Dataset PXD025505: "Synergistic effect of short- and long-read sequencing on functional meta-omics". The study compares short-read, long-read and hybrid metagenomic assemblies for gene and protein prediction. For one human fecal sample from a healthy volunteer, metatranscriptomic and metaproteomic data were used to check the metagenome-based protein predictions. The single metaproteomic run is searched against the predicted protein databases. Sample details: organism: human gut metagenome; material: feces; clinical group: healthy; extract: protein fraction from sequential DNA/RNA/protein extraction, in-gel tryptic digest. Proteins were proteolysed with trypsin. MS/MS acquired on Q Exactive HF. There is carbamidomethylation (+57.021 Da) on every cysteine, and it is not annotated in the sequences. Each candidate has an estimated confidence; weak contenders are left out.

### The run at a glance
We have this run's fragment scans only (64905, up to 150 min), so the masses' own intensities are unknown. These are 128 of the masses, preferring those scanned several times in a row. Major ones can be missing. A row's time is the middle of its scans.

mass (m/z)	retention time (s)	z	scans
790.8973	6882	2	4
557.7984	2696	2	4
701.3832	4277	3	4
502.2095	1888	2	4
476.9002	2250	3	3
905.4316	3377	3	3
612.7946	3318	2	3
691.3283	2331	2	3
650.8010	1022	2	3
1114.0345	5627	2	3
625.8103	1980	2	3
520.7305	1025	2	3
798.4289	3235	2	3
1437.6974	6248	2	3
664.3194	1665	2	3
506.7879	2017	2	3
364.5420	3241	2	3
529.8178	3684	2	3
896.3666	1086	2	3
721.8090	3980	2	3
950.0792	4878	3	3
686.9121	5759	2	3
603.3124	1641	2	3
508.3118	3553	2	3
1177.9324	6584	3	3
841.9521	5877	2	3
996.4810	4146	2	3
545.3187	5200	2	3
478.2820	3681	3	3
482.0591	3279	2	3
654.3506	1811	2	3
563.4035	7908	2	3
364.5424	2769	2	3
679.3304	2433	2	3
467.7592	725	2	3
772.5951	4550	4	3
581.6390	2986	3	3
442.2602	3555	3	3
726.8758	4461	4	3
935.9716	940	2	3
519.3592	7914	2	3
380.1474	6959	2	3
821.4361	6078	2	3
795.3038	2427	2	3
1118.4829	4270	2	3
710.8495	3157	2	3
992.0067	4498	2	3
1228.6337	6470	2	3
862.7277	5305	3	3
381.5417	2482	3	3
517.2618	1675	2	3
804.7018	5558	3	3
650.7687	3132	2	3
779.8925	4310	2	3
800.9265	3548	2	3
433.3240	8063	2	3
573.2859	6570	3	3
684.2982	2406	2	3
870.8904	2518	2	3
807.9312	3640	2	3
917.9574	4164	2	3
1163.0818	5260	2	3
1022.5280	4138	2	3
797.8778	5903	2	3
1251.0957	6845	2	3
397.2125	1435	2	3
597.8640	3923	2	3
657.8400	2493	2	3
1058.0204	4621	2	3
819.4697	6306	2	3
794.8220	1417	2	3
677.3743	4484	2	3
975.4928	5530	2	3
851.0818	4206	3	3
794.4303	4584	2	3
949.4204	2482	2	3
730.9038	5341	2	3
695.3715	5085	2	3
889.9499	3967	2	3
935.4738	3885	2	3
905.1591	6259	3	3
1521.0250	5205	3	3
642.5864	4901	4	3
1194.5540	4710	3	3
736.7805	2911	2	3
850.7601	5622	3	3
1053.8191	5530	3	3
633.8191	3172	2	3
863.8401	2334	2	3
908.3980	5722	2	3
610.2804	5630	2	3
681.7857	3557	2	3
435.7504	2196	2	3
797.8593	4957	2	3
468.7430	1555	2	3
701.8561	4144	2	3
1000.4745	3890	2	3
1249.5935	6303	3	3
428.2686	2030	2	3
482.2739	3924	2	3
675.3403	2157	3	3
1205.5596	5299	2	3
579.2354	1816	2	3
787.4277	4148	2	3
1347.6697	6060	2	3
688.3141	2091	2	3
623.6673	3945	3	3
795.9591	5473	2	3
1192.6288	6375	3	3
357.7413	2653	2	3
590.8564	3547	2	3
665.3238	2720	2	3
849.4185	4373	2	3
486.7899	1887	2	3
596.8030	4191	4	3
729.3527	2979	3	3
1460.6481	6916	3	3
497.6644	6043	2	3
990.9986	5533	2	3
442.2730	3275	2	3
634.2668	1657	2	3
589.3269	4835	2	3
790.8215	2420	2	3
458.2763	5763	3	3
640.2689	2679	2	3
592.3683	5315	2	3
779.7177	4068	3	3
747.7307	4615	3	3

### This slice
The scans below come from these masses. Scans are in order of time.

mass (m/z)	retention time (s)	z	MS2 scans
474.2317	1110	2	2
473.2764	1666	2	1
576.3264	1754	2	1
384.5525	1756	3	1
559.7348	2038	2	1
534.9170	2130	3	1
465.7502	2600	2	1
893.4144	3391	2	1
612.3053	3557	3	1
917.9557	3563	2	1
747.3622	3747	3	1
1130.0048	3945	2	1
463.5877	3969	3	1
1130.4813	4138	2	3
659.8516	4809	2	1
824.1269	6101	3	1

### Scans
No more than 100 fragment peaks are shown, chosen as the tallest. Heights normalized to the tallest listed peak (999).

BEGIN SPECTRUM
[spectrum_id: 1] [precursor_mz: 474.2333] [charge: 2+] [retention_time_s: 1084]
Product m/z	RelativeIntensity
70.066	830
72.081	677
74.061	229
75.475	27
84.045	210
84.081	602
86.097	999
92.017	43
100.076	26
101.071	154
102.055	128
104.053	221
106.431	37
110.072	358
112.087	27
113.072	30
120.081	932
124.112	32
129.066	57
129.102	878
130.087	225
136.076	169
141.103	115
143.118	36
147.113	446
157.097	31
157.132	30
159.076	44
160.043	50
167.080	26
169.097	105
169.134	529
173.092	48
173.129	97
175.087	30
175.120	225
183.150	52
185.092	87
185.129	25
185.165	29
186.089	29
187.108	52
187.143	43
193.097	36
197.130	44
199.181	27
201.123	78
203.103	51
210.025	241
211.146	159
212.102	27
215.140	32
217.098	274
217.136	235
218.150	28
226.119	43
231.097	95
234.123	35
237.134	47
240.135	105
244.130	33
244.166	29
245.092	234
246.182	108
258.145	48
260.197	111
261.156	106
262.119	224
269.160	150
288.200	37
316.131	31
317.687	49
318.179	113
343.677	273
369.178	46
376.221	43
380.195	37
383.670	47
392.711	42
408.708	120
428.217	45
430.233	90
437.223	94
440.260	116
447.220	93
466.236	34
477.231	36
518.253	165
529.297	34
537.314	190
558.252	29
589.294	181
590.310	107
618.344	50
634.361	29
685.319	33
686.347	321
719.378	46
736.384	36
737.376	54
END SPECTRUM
Assignment: FNPAAEGNK
Est. probability: 0.99
Explained peaks: {"y1": 147.113, "y2": 261.156, "y3": 318.179, "y4": 447.220, "y5": 518.253, "y6": 589.294, "y7": 686.347, "y7²⁺": 343.677, "b2": 262.119, "y1-H2O": 129.102, "y1-NH3": 130.087, "y2-NH3": 244.130, "b2-NH3": 245.092, "a2": 234.123, "internal PAA": 240.135, "internal PAAE": 369.178, "immonium P": 70.066, "immonium E-H2O": 84.045, "immonium K-NH3": 84.081, "immonium E": 102.055, "immonium F": 120.081}

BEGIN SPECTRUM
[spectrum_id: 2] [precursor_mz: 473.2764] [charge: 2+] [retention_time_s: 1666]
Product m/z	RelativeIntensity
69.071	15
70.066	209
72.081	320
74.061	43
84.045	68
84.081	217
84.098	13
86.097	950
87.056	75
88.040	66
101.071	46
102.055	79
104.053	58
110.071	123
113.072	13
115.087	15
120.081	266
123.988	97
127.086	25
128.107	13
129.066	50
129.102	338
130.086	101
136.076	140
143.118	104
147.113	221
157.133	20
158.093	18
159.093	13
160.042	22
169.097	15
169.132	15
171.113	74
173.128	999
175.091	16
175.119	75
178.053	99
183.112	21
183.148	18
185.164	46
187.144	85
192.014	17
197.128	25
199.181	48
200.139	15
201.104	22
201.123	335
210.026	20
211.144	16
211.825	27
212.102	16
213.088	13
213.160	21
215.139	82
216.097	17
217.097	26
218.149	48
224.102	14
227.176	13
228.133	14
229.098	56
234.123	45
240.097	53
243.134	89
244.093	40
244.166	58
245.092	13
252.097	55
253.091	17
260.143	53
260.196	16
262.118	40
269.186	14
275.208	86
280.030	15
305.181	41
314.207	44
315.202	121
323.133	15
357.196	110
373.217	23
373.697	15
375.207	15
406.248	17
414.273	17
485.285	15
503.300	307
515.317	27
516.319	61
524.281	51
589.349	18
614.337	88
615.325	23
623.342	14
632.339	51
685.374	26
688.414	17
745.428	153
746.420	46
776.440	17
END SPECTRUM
Assignment: SLLEPMKK
Est. probability: 0.99
Explained peaks: {"y1": 147.113, "y2": 275.208, "y3": 406.248, "y4": 503.300, "y5": 632.339, "y6": 745.428, "y6²⁺": 373.217, "b2": 201.123, "b3": 314.207, "y1-H2O": 129.102, "y1-NH3": 130.086, "y5-H2O": 614.337, "b2-H2O": 183.112, "a2": 173.128, "internal LL-CO": 199.181, "internal LE-CO": 215.139, "internal LL": 227.176, "internal LE": 243.134, "internal MK": 260.143, "internal PMK": 357.196, "immonium P": 70.066, "immonium E-H2O": 84.045, "immonium K-NH3": 84.081, "immonium L/I": 86.097, "immonium E": 102.055, "immonium M": 104.053}

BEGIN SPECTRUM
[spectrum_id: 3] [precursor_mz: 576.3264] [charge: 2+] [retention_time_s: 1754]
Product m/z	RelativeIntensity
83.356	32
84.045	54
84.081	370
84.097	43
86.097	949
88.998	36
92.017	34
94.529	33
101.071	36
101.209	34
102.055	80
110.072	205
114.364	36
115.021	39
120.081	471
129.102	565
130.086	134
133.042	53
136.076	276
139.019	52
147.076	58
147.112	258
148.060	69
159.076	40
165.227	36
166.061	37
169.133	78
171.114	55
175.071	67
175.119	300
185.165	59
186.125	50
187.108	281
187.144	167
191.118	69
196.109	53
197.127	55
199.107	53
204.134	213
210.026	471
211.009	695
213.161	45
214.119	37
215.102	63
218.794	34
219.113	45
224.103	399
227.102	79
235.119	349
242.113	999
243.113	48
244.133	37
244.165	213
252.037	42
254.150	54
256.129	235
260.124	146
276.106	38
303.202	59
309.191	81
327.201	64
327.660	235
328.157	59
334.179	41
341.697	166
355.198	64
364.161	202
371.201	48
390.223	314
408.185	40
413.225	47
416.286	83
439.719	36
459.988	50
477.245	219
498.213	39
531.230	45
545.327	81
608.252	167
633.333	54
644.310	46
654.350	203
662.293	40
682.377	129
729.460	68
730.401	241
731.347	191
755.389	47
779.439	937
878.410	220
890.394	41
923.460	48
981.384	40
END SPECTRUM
Assignment: GTTIPHEIVGK
Est. probability: 0.99
Explained peaks: {"y1": 147.112, "y2": 204.134, "y3": 303.202, "y4": 416.286, "y5": 545.327, "y6²⁺": 341.697, "y7": 779.439, "y7²⁺": 390.223, "b2": 159.076, "b3": 260.124, "y1-H2O": 129.102, "y1-NH3": 130.086, "y2-H2O": 186.125, "y2-NH3": 187.108, "b3-H2O": 242.113, "b4-H2O": 355.198, "internal PHE": 364.161, "internal IPHE": 477.245, "internal PHEIVG": 633.333, "immonium E-H2O": 84.045, "immonium K-NH3": 84.081, "immonium L/I": 86.097, "immonium E": 102.055, "immonium H": 110.072}

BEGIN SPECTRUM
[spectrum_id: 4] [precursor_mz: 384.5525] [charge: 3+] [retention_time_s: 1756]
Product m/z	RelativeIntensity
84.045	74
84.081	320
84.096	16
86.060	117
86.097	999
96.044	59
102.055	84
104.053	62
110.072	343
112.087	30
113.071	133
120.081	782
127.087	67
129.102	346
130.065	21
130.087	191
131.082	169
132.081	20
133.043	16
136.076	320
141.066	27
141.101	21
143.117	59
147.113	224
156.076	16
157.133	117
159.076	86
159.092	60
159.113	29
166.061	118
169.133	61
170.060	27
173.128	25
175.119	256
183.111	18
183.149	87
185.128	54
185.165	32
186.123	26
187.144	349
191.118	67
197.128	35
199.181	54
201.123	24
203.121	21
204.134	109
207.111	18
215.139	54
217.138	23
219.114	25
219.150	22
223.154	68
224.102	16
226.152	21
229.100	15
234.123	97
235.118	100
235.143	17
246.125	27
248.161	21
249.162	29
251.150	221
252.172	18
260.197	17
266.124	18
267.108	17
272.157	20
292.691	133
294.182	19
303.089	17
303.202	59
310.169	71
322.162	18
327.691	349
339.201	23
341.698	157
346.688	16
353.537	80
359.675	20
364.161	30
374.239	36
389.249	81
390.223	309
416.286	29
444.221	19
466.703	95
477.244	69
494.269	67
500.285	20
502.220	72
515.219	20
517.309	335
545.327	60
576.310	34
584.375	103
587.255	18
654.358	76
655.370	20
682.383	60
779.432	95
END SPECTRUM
Same neutral mass as scan 3, at another charge and at about the same time. The peaks in common include scan 3's y1, y2, y3, y4, y5, y6²⁺, y7 and y7²⁺.
Assignment: GTTIPHEIVGK
Est. probability: 0.99
Explained peaks: {"y1": 147.113, "y2": 204.134, "y3": 303.202, "y4": 416.286, "y5": 545.327, "y6": 682.383, "y6²⁺": 341.698, "y7": 779.432, "y7²⁺": 390.223, "b2": 159.076, "y1-H2O": 129.102, "y1-NH3": 130.087, "y2-H2O": 186.123, "b2-H2O": 141.066, "b7-H2O²⁺": 359.675, "b10-H2O²⁺": 494.269, "a2": 131.082, "internal PHE": 364.161, "internal IPHE": 477.244, "internal PHEIV": 576.310, "immonium E-H2O": 84.045, "immonium K-NH3": 84.081, "immonium L/I": 86.097, "immonium E": 102.055, "immonium H": 110.072}

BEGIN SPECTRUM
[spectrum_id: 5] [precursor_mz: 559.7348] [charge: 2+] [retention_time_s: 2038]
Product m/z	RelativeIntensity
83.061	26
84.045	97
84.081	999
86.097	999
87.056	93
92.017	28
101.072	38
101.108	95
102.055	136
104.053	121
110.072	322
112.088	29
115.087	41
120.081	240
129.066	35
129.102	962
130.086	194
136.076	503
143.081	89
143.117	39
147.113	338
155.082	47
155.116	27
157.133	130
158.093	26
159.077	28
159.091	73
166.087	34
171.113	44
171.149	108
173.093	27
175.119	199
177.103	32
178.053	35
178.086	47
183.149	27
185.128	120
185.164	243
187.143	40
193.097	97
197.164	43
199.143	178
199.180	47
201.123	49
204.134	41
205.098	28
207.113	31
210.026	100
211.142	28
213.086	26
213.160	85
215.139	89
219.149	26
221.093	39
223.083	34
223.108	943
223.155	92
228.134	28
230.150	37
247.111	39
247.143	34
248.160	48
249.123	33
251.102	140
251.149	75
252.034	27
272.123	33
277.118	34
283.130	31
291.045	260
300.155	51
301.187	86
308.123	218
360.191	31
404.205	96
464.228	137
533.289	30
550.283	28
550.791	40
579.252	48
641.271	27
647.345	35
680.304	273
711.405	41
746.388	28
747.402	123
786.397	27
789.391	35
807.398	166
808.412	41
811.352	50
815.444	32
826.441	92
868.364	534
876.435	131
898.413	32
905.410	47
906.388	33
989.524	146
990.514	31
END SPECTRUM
Assignment: SYGMTDTMGR
Est. probability: 0.99
Explained peaks: {"y1": 175.119, "y4": 464.228, "y5": 579.252, "y6": 680.304, "y8": 868.364, "b2": 251.102, "b3": 308.123, "y1-NH3": 158.093, "a2": 223.108, "immonium M": 104.053, "immonium R-NH3": 112.088, "immonium Y": 136.076}

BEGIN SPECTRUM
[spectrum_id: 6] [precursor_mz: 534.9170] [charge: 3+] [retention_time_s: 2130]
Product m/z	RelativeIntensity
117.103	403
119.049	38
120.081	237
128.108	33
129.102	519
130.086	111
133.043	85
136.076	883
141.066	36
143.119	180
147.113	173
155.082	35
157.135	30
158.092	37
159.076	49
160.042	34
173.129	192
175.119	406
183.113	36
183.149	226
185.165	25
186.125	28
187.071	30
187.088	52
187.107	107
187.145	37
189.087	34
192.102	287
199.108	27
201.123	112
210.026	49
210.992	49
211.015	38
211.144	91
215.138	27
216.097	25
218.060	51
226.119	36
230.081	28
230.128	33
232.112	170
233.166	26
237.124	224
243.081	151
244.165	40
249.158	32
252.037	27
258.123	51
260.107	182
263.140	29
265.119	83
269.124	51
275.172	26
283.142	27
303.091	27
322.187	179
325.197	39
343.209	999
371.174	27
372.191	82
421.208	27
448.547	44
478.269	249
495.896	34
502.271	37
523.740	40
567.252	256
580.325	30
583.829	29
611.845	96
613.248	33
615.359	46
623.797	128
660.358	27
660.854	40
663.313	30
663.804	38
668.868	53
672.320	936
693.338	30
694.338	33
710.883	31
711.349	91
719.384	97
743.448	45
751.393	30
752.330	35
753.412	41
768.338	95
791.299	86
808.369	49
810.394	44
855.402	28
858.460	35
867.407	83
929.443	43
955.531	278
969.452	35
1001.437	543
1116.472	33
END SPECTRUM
Assignment: VCPLSMGDREDPAR
Est. probability: 0.99
Explained peaks: {"y1": 175.119, "y3": 343.209, "y6²⁺": 372.191, "y9²⁺": 523.740, "y10²⁺": 567.252, "y11²⁺": 623.797, "y12²⁺": 672.320, "y13²⁺": 752.330, "b2": 260.107, "y1-NH3": 158.092, "y3-H2O": 325.197, "y10-NH3": 1116.472, "y12-H2O²⁺": 663.313, "y12-NH3²⁺": 663.804, "a2": 232.112, "internal CPL": 371.174, "immonium C(cam)": 133.043}

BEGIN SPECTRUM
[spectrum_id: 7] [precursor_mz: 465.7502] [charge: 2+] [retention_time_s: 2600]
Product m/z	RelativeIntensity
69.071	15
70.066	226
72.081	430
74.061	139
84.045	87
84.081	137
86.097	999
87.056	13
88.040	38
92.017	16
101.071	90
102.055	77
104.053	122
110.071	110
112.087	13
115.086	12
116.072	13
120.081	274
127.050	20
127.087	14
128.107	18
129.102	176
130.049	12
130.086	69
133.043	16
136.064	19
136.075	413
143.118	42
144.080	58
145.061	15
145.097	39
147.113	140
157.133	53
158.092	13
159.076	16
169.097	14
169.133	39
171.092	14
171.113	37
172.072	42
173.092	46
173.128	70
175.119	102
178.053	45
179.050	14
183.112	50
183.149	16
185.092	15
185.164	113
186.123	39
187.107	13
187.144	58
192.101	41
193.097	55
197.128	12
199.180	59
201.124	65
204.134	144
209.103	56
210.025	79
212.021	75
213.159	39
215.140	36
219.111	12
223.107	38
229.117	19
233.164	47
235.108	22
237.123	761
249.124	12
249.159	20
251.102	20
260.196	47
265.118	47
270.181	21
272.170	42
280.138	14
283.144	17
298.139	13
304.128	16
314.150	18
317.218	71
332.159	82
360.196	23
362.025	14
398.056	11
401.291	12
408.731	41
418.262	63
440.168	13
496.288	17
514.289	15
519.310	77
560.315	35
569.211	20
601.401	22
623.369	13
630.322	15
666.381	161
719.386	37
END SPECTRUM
Assignment: TYFTTLGK
Est. probability: 0.99
Explained peaks: {"y1": 147.113, "y2": 204.134, "y3": 317.218, "y4": 418.262, "y5": 519.310, "y6": 666.381, "b2": 265.118, "y1-H2O": 129.102, "y1-NH3": 130.086, "y2-H2O": 186.123, "y2-NH3": 187.107, "y4-NH3²⁺": 201.124, "a1": 74.061, "a2": 237.123, "internal LG-CO": 143.118, "internal LG": 171.113, "internal TL-CO": 187.144, "internal TL-H2O": 197.128, "internal TL": 215.140, "internal FT": 249.124, "immonium K-NH3": 84.081, "immonium L/I": 86.097, "immonium F": 120.081, "immonium Y": 136.075}

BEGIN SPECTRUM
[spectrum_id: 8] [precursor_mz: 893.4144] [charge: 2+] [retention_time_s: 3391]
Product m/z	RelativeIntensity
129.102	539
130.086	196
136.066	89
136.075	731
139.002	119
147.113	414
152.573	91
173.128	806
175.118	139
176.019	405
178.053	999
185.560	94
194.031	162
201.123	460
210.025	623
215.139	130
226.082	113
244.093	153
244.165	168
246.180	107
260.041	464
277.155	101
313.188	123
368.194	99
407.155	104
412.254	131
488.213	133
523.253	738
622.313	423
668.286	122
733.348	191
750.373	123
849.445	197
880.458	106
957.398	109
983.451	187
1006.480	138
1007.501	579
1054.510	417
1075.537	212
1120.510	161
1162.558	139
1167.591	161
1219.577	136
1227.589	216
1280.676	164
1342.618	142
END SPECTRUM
Assignment: TVENDGYSAVQVGFGDK
Est. probability: 0.99
Explained peaks: {"y1": 147.113, "y5": 523.253, "y6": 622.313, "y7": 750.373, "y8": 849.445, "y10": 1007.501, "y12": 1227.589, "y13": 1342.618, "b2": 201.123, "y1-H2O": 129.102, "y1-NH3": 130.086, "y7-NH3": 733.348, "a2": 173.128, "internal EN-H2O": 226.082, "internal EN": 244.093, "immonium Y": 136.075}

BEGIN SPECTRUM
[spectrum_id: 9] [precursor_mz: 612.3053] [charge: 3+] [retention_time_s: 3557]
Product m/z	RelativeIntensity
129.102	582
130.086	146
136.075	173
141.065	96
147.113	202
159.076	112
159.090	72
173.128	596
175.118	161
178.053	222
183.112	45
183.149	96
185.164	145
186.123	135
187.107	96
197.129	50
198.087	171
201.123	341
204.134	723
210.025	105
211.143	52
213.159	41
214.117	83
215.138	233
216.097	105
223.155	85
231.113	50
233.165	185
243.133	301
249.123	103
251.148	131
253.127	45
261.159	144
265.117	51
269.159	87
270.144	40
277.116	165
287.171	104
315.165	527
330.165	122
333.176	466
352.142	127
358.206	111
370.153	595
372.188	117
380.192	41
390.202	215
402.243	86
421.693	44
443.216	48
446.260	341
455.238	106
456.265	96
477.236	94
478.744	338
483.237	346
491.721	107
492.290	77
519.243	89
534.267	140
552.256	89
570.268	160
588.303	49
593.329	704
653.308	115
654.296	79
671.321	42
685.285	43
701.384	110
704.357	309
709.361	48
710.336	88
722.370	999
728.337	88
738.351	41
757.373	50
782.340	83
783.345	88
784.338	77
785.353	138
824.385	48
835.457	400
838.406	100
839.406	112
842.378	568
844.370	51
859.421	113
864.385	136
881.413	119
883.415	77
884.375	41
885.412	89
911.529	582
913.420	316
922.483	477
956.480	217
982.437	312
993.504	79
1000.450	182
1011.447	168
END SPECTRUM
Assignment: MTHISTGGGASLEFLEGK
Est. probability: 0.99
Explained peaks: {"y1": 147.113, "y2": 204.134, "y3": 333.176, "y4": 446.260, "y5": 593.329, "y6": 722.370, "y7": 835.457, "y8": 922.483, "b3": 370.153, "b4": 483.237, "b5": 570.268, "b6": 671.321, "b7": 728.337, "b8": 785.353, "b9": 842.378, "b9²⁺": 421.693, "b10": 913.420, "b11": 1000.450, "y1-H2O": 129.102, "y1-NH3": 130.086, "y2-H2O": 186.123, "y2-NH3": 187.107, "y3-H2O": 315.165, "y6-H2O": 704.357, "b3-H2O": 352.142, "b5-H2O": 552.256, "b6-H2O": 653.308, "b11-H2O": 982.437, "b11-H2O²⁺": 491.721, "internal TG-H2O": 141.065, "internal TG": 159.076, "internal IS-CO": 173.128, "internal IS-H2O": 183.112, "internal TGG-H2O": 198.087, "internal IS": 201.123, "internal LE-CO": 215.138, "internal TGG": 216.097, "internal HI-CO": 223.155, "internal FL-CO": 233.165, "internal LE": 243.133, "internal EF-CO": 249.123, "internal HI": 251.148, "internal FL": 261.159, "internal EF": 277.116, "internal SLE": 330.165, "internal LEF-H2O": 372.188, "internal LEF": 390.202, "internal SLEF": 477.236, "internal EFLE": 519.243}

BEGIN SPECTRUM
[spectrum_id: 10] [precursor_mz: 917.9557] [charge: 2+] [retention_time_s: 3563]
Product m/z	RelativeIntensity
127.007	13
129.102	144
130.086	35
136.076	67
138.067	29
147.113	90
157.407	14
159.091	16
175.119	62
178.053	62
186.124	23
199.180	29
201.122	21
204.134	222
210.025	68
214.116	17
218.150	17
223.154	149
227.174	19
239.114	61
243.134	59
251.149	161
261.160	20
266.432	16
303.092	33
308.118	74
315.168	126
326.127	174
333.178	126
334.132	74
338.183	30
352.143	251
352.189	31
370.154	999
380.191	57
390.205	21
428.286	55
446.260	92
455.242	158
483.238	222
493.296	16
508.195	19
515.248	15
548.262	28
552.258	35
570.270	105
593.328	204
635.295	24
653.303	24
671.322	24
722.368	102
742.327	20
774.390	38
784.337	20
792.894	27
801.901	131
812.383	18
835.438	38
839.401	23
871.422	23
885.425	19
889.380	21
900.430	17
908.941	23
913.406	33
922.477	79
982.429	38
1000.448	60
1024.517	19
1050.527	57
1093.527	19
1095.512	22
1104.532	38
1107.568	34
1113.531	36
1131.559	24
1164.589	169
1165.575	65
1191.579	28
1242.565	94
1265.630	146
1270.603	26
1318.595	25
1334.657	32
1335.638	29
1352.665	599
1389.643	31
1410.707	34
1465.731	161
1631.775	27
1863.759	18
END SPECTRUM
Same neutral mass as scan 9, in a different charge state and at about the same time. The peaks in common include that scan's b11, y1, y2, y3, y4, y5, y6 and y8.
Assignment: MTHISTGGGASLEFLEGK
Est. probability: 0.99
Explained peaks: {"y1": 147.113, "y2": 204.134, "y3": 333.178, "y4": 446.260, "y5": 593.328, "y6": 722.368, "y8": 922.477, "y11": 1107.568, "y12": 1164.589, "y13": 1265.630, "y14": 1352.665, "y15": 1465.731, "y16²⁺": 801.901, "b3": 370.154, "b4": 483.238, "b5": 570.270, "b6": 671.322, "b10": 913.406, "b11": 1000.448, "b12": 1113.531, "b13": 1242.565, "b14": 1389.643, "b16": 1631.775, "y1-H2O": 129.102, "y1-NH3": 130.086, "y2-H2O": 186.124, "y3-H2O": 315.168, "y14-H2O": 1334.657, "y14-NH3": 1335.638, "y16-H2O²⁺": 792.894, "b3-H2O": 352.143, "b5-H2O": 552.258, "b6-H2O": 653.303, "b11-H2O": 982.429, "b12-H2O": 1095.512, "b12-H2O²⁺": 548.262, "a4": 455.242, "a10": 885.425, "p-H2O²⁺": 908.941, "internal IS": 201.122, "internal HI-CO": 223.154, "internal TH": 239.114, "internal LE": 243.134, "internal HI": 251.149, "internal FL": 261.160, "internal HIS": 338.183, "internal LEF": 390.205}

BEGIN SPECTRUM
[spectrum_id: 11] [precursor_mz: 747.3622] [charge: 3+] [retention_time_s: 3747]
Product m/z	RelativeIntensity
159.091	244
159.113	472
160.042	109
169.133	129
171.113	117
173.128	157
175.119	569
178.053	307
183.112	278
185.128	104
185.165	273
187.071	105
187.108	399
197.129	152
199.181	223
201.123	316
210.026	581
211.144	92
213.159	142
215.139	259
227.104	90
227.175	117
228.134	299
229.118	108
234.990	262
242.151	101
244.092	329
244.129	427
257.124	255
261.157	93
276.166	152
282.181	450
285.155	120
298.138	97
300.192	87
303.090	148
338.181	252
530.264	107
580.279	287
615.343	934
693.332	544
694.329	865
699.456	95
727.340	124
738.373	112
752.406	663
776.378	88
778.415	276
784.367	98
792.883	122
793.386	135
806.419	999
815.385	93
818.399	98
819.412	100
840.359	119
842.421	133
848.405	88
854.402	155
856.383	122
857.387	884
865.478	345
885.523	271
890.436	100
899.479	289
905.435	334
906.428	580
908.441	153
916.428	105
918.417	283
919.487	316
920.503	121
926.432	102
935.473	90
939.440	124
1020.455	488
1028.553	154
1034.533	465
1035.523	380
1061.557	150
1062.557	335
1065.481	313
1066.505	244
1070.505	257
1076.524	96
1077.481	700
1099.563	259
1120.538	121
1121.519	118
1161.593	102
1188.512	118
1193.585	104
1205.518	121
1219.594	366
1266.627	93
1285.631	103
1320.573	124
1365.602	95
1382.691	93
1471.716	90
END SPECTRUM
Assignment: FRPEYIIDQGYYNNQYR selected as M+1
Est. probability: 0.99
Explained peaks: {"y1": 175.119, "y2": 338.181, "y4": 580.279, "y5": 694.329, "y6": 857.387, "y7": 1020.455, "y8": 1077.481, "y9": 1205.518, "y10": 1320.573, "b4": 530.264, "b5": 693.332, "b6": 806.419, "b7": 919.487, "b8": 1034.533, "b10": 1219.594, "b11": 1382.691, "y6-NH3": 840.359, "y9-NH3": 1188.512, "b4-NH3²⁺": 257.124}

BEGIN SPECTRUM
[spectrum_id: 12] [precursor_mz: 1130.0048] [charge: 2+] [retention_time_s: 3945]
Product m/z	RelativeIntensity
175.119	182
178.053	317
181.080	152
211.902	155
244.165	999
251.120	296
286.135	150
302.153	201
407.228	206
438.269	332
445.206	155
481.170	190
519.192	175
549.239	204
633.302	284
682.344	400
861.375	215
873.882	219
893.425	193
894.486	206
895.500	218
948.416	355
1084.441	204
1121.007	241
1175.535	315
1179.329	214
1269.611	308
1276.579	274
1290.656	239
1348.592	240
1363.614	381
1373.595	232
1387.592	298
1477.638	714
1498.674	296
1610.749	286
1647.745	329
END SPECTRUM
Assignment: MFSDMGLNSTGGLSNNSNGMPK
Est. probability: 0.90
Explained peaks: {"y2": 244.165, "y6": 633.302, "y8": 861.375, "y9": 948.416, "y12": 1175.535, "y13": 1276.579, "y14": 1363.614, "y15": 1477.638, "y17": 1647.745, "b4": 481.170, "b10": 1084.441, "a2": 251.120, "p-H2O²⁺": 1121.007}

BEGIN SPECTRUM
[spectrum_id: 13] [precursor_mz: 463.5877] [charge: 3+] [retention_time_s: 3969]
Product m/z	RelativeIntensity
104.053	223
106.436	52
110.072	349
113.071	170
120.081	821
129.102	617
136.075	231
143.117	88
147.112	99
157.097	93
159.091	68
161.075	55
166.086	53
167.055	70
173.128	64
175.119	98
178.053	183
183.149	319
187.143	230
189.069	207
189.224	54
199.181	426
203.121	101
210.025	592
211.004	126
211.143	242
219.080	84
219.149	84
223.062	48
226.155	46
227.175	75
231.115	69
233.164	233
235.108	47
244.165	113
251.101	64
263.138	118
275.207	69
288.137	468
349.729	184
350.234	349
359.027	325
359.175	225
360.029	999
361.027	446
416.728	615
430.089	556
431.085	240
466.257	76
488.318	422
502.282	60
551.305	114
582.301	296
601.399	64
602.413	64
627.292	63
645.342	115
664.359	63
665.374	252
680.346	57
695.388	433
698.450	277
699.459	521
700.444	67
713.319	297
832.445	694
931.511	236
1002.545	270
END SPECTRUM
Assignment: VGMVAVHLYRPF
Est. probability: 0.99
Explained peaks: {"y1": 166.086, "y2": 263.138, "y4": 582.301, "y5": 695.388, "y6": 832.445, "y6²⁺": 416.728, "y7": 931.511, "y7²⁺": 466.257, "y8": 1002.545, "y11²⁺": 645.342, "b2": 157.097, "b3": 288.137, "a2": 129.102, "internal GMVA": 359.175, "immonium M": 104.053, "immonium H": 110.072, "immonium F": 120.081, "immonium Y": 136.075}

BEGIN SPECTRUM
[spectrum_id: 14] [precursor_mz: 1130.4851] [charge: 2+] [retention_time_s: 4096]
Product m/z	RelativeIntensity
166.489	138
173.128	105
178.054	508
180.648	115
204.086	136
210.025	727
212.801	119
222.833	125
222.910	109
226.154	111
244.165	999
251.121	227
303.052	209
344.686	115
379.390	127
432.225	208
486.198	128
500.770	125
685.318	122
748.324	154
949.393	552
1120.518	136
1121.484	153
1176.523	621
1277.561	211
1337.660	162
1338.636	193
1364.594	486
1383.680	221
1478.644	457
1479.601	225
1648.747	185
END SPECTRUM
Relative to scan 12, the neutral mass is about 0.96 Da heavier. The peaks in common include scan 12's y2. Moved by the same mass: scan 12's y9 to 949.393, y13 to 1277.561, y14 to 1364.594.
Assignment: MFSDMGLNSTGGLSNNSN[Deamidated]GMPK
Est. probability: 0.80
Other possibilities: MFSDMGLNSTGGLSNN[Deamidated]SNGMPK, 0.10
Explained peaks, assuming the first: {"y2": 244.165, "y4": 432.225, "y7": 748.324, "y9": 949.393, "y12": 1176.523, "y13": 1277.561, "y14": 1364.594, "y15": 1478.644, "y17": 1648.747, "y2-H2O": 226.154, "a2": 251.121, "p-H2O²⁺": 1121.484}

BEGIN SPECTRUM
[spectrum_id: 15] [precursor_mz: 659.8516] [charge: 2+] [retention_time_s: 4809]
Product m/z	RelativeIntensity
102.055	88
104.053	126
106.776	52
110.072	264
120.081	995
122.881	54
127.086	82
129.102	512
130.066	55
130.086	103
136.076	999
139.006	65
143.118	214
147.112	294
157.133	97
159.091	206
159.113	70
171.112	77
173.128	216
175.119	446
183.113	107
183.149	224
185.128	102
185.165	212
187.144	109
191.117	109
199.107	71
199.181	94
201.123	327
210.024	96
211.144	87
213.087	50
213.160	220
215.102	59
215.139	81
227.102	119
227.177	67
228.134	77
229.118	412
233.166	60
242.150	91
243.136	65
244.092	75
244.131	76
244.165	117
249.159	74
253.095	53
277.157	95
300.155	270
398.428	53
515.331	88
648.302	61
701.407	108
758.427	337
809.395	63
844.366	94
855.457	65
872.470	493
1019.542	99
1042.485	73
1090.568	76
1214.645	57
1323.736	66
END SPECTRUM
Assignment: LDAFNGWQLVR
Est. probability: 0.99
Explained peaks: {"y1": 175.119, "y4": 515.331, "y5": 701.407, "y6": 758.427, "y7": 872.470, "y8": 1019.542, "y9": 1090.568, "b2": 229.118, "b3": 300.155, "y7-NH3": 855.457, "a2": 201.123, "immonium F": 120.081, "immonium W": 159.091}

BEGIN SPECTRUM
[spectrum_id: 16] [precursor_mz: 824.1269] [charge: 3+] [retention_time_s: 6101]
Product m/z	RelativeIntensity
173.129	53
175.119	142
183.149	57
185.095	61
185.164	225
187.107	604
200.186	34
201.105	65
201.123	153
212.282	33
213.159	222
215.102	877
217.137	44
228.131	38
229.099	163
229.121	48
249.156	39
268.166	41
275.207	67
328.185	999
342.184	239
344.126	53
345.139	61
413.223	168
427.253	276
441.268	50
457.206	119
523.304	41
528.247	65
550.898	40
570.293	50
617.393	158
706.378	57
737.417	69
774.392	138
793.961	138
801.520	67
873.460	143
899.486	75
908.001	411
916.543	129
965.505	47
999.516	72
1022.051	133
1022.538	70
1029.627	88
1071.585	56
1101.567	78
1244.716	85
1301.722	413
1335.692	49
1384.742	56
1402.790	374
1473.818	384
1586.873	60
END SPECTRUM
Assignment: DVLVLDPMLATGGSAIDAITQIKK selected as M+1
Est. probability: 0.99
Explained peaks: {"y2": 275.207, "y5": 617.393, "y7": 801.520, "y8": 916.543, "y9": 1029.627, "y12": 1244.716, "y13": 1301.722, "y14": 1402.790, "y15": 1473.818, "y15²⁺": 737.417, "y16²⁺": 793.961, "y18²⁺": 908.001, "y19²⁺": 965.505, "y20²⁺": 1022.051, "y21²⁺": 1071.585, "b2": 215.102, "b3": 328.185, "b4": 427.253, "y18-NH3²⁺": 899.486, "a2": 187.107, "internal VL-CO": 185.164, "internal PM-CO": 201.105, "internal VL": 213.159, "internal PM": 229.099, "internal PML": 342.184, "internal DPM": 344.126, "internal PMLA": 413.223, "internal LVLD": 441.268}

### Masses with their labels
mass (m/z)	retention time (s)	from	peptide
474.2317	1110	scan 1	FNPAAEGNK
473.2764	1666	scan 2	SLLEPMKK
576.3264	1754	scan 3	GTTIPHEIVGK
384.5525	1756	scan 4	GTTIPHEIVGK
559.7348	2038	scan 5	SYGMTDTMGR
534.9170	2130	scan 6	VCPLSMGDREDPAR
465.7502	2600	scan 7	TYFTTLGK
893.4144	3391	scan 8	TVENDGYSAVQVGFGDK
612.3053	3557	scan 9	MTHISTGGGASLEFLEGK
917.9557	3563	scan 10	MTHISTGGGASLEFLEGK
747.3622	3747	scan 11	FRPEYIIDQGYYNNQYR selected as M+1
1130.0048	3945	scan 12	MFSDMGLNSTGGLSNNSNGMPK
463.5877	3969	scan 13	VGMVAVHLYRPF
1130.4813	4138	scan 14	MFSDMGLNSTGGLSNNSN[Deamidated]GMPK (site uncertain)
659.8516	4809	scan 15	LDAFNGWQLVR
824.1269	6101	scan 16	DVLVLDPMLATGGSAIDAITQIKK selected as M+1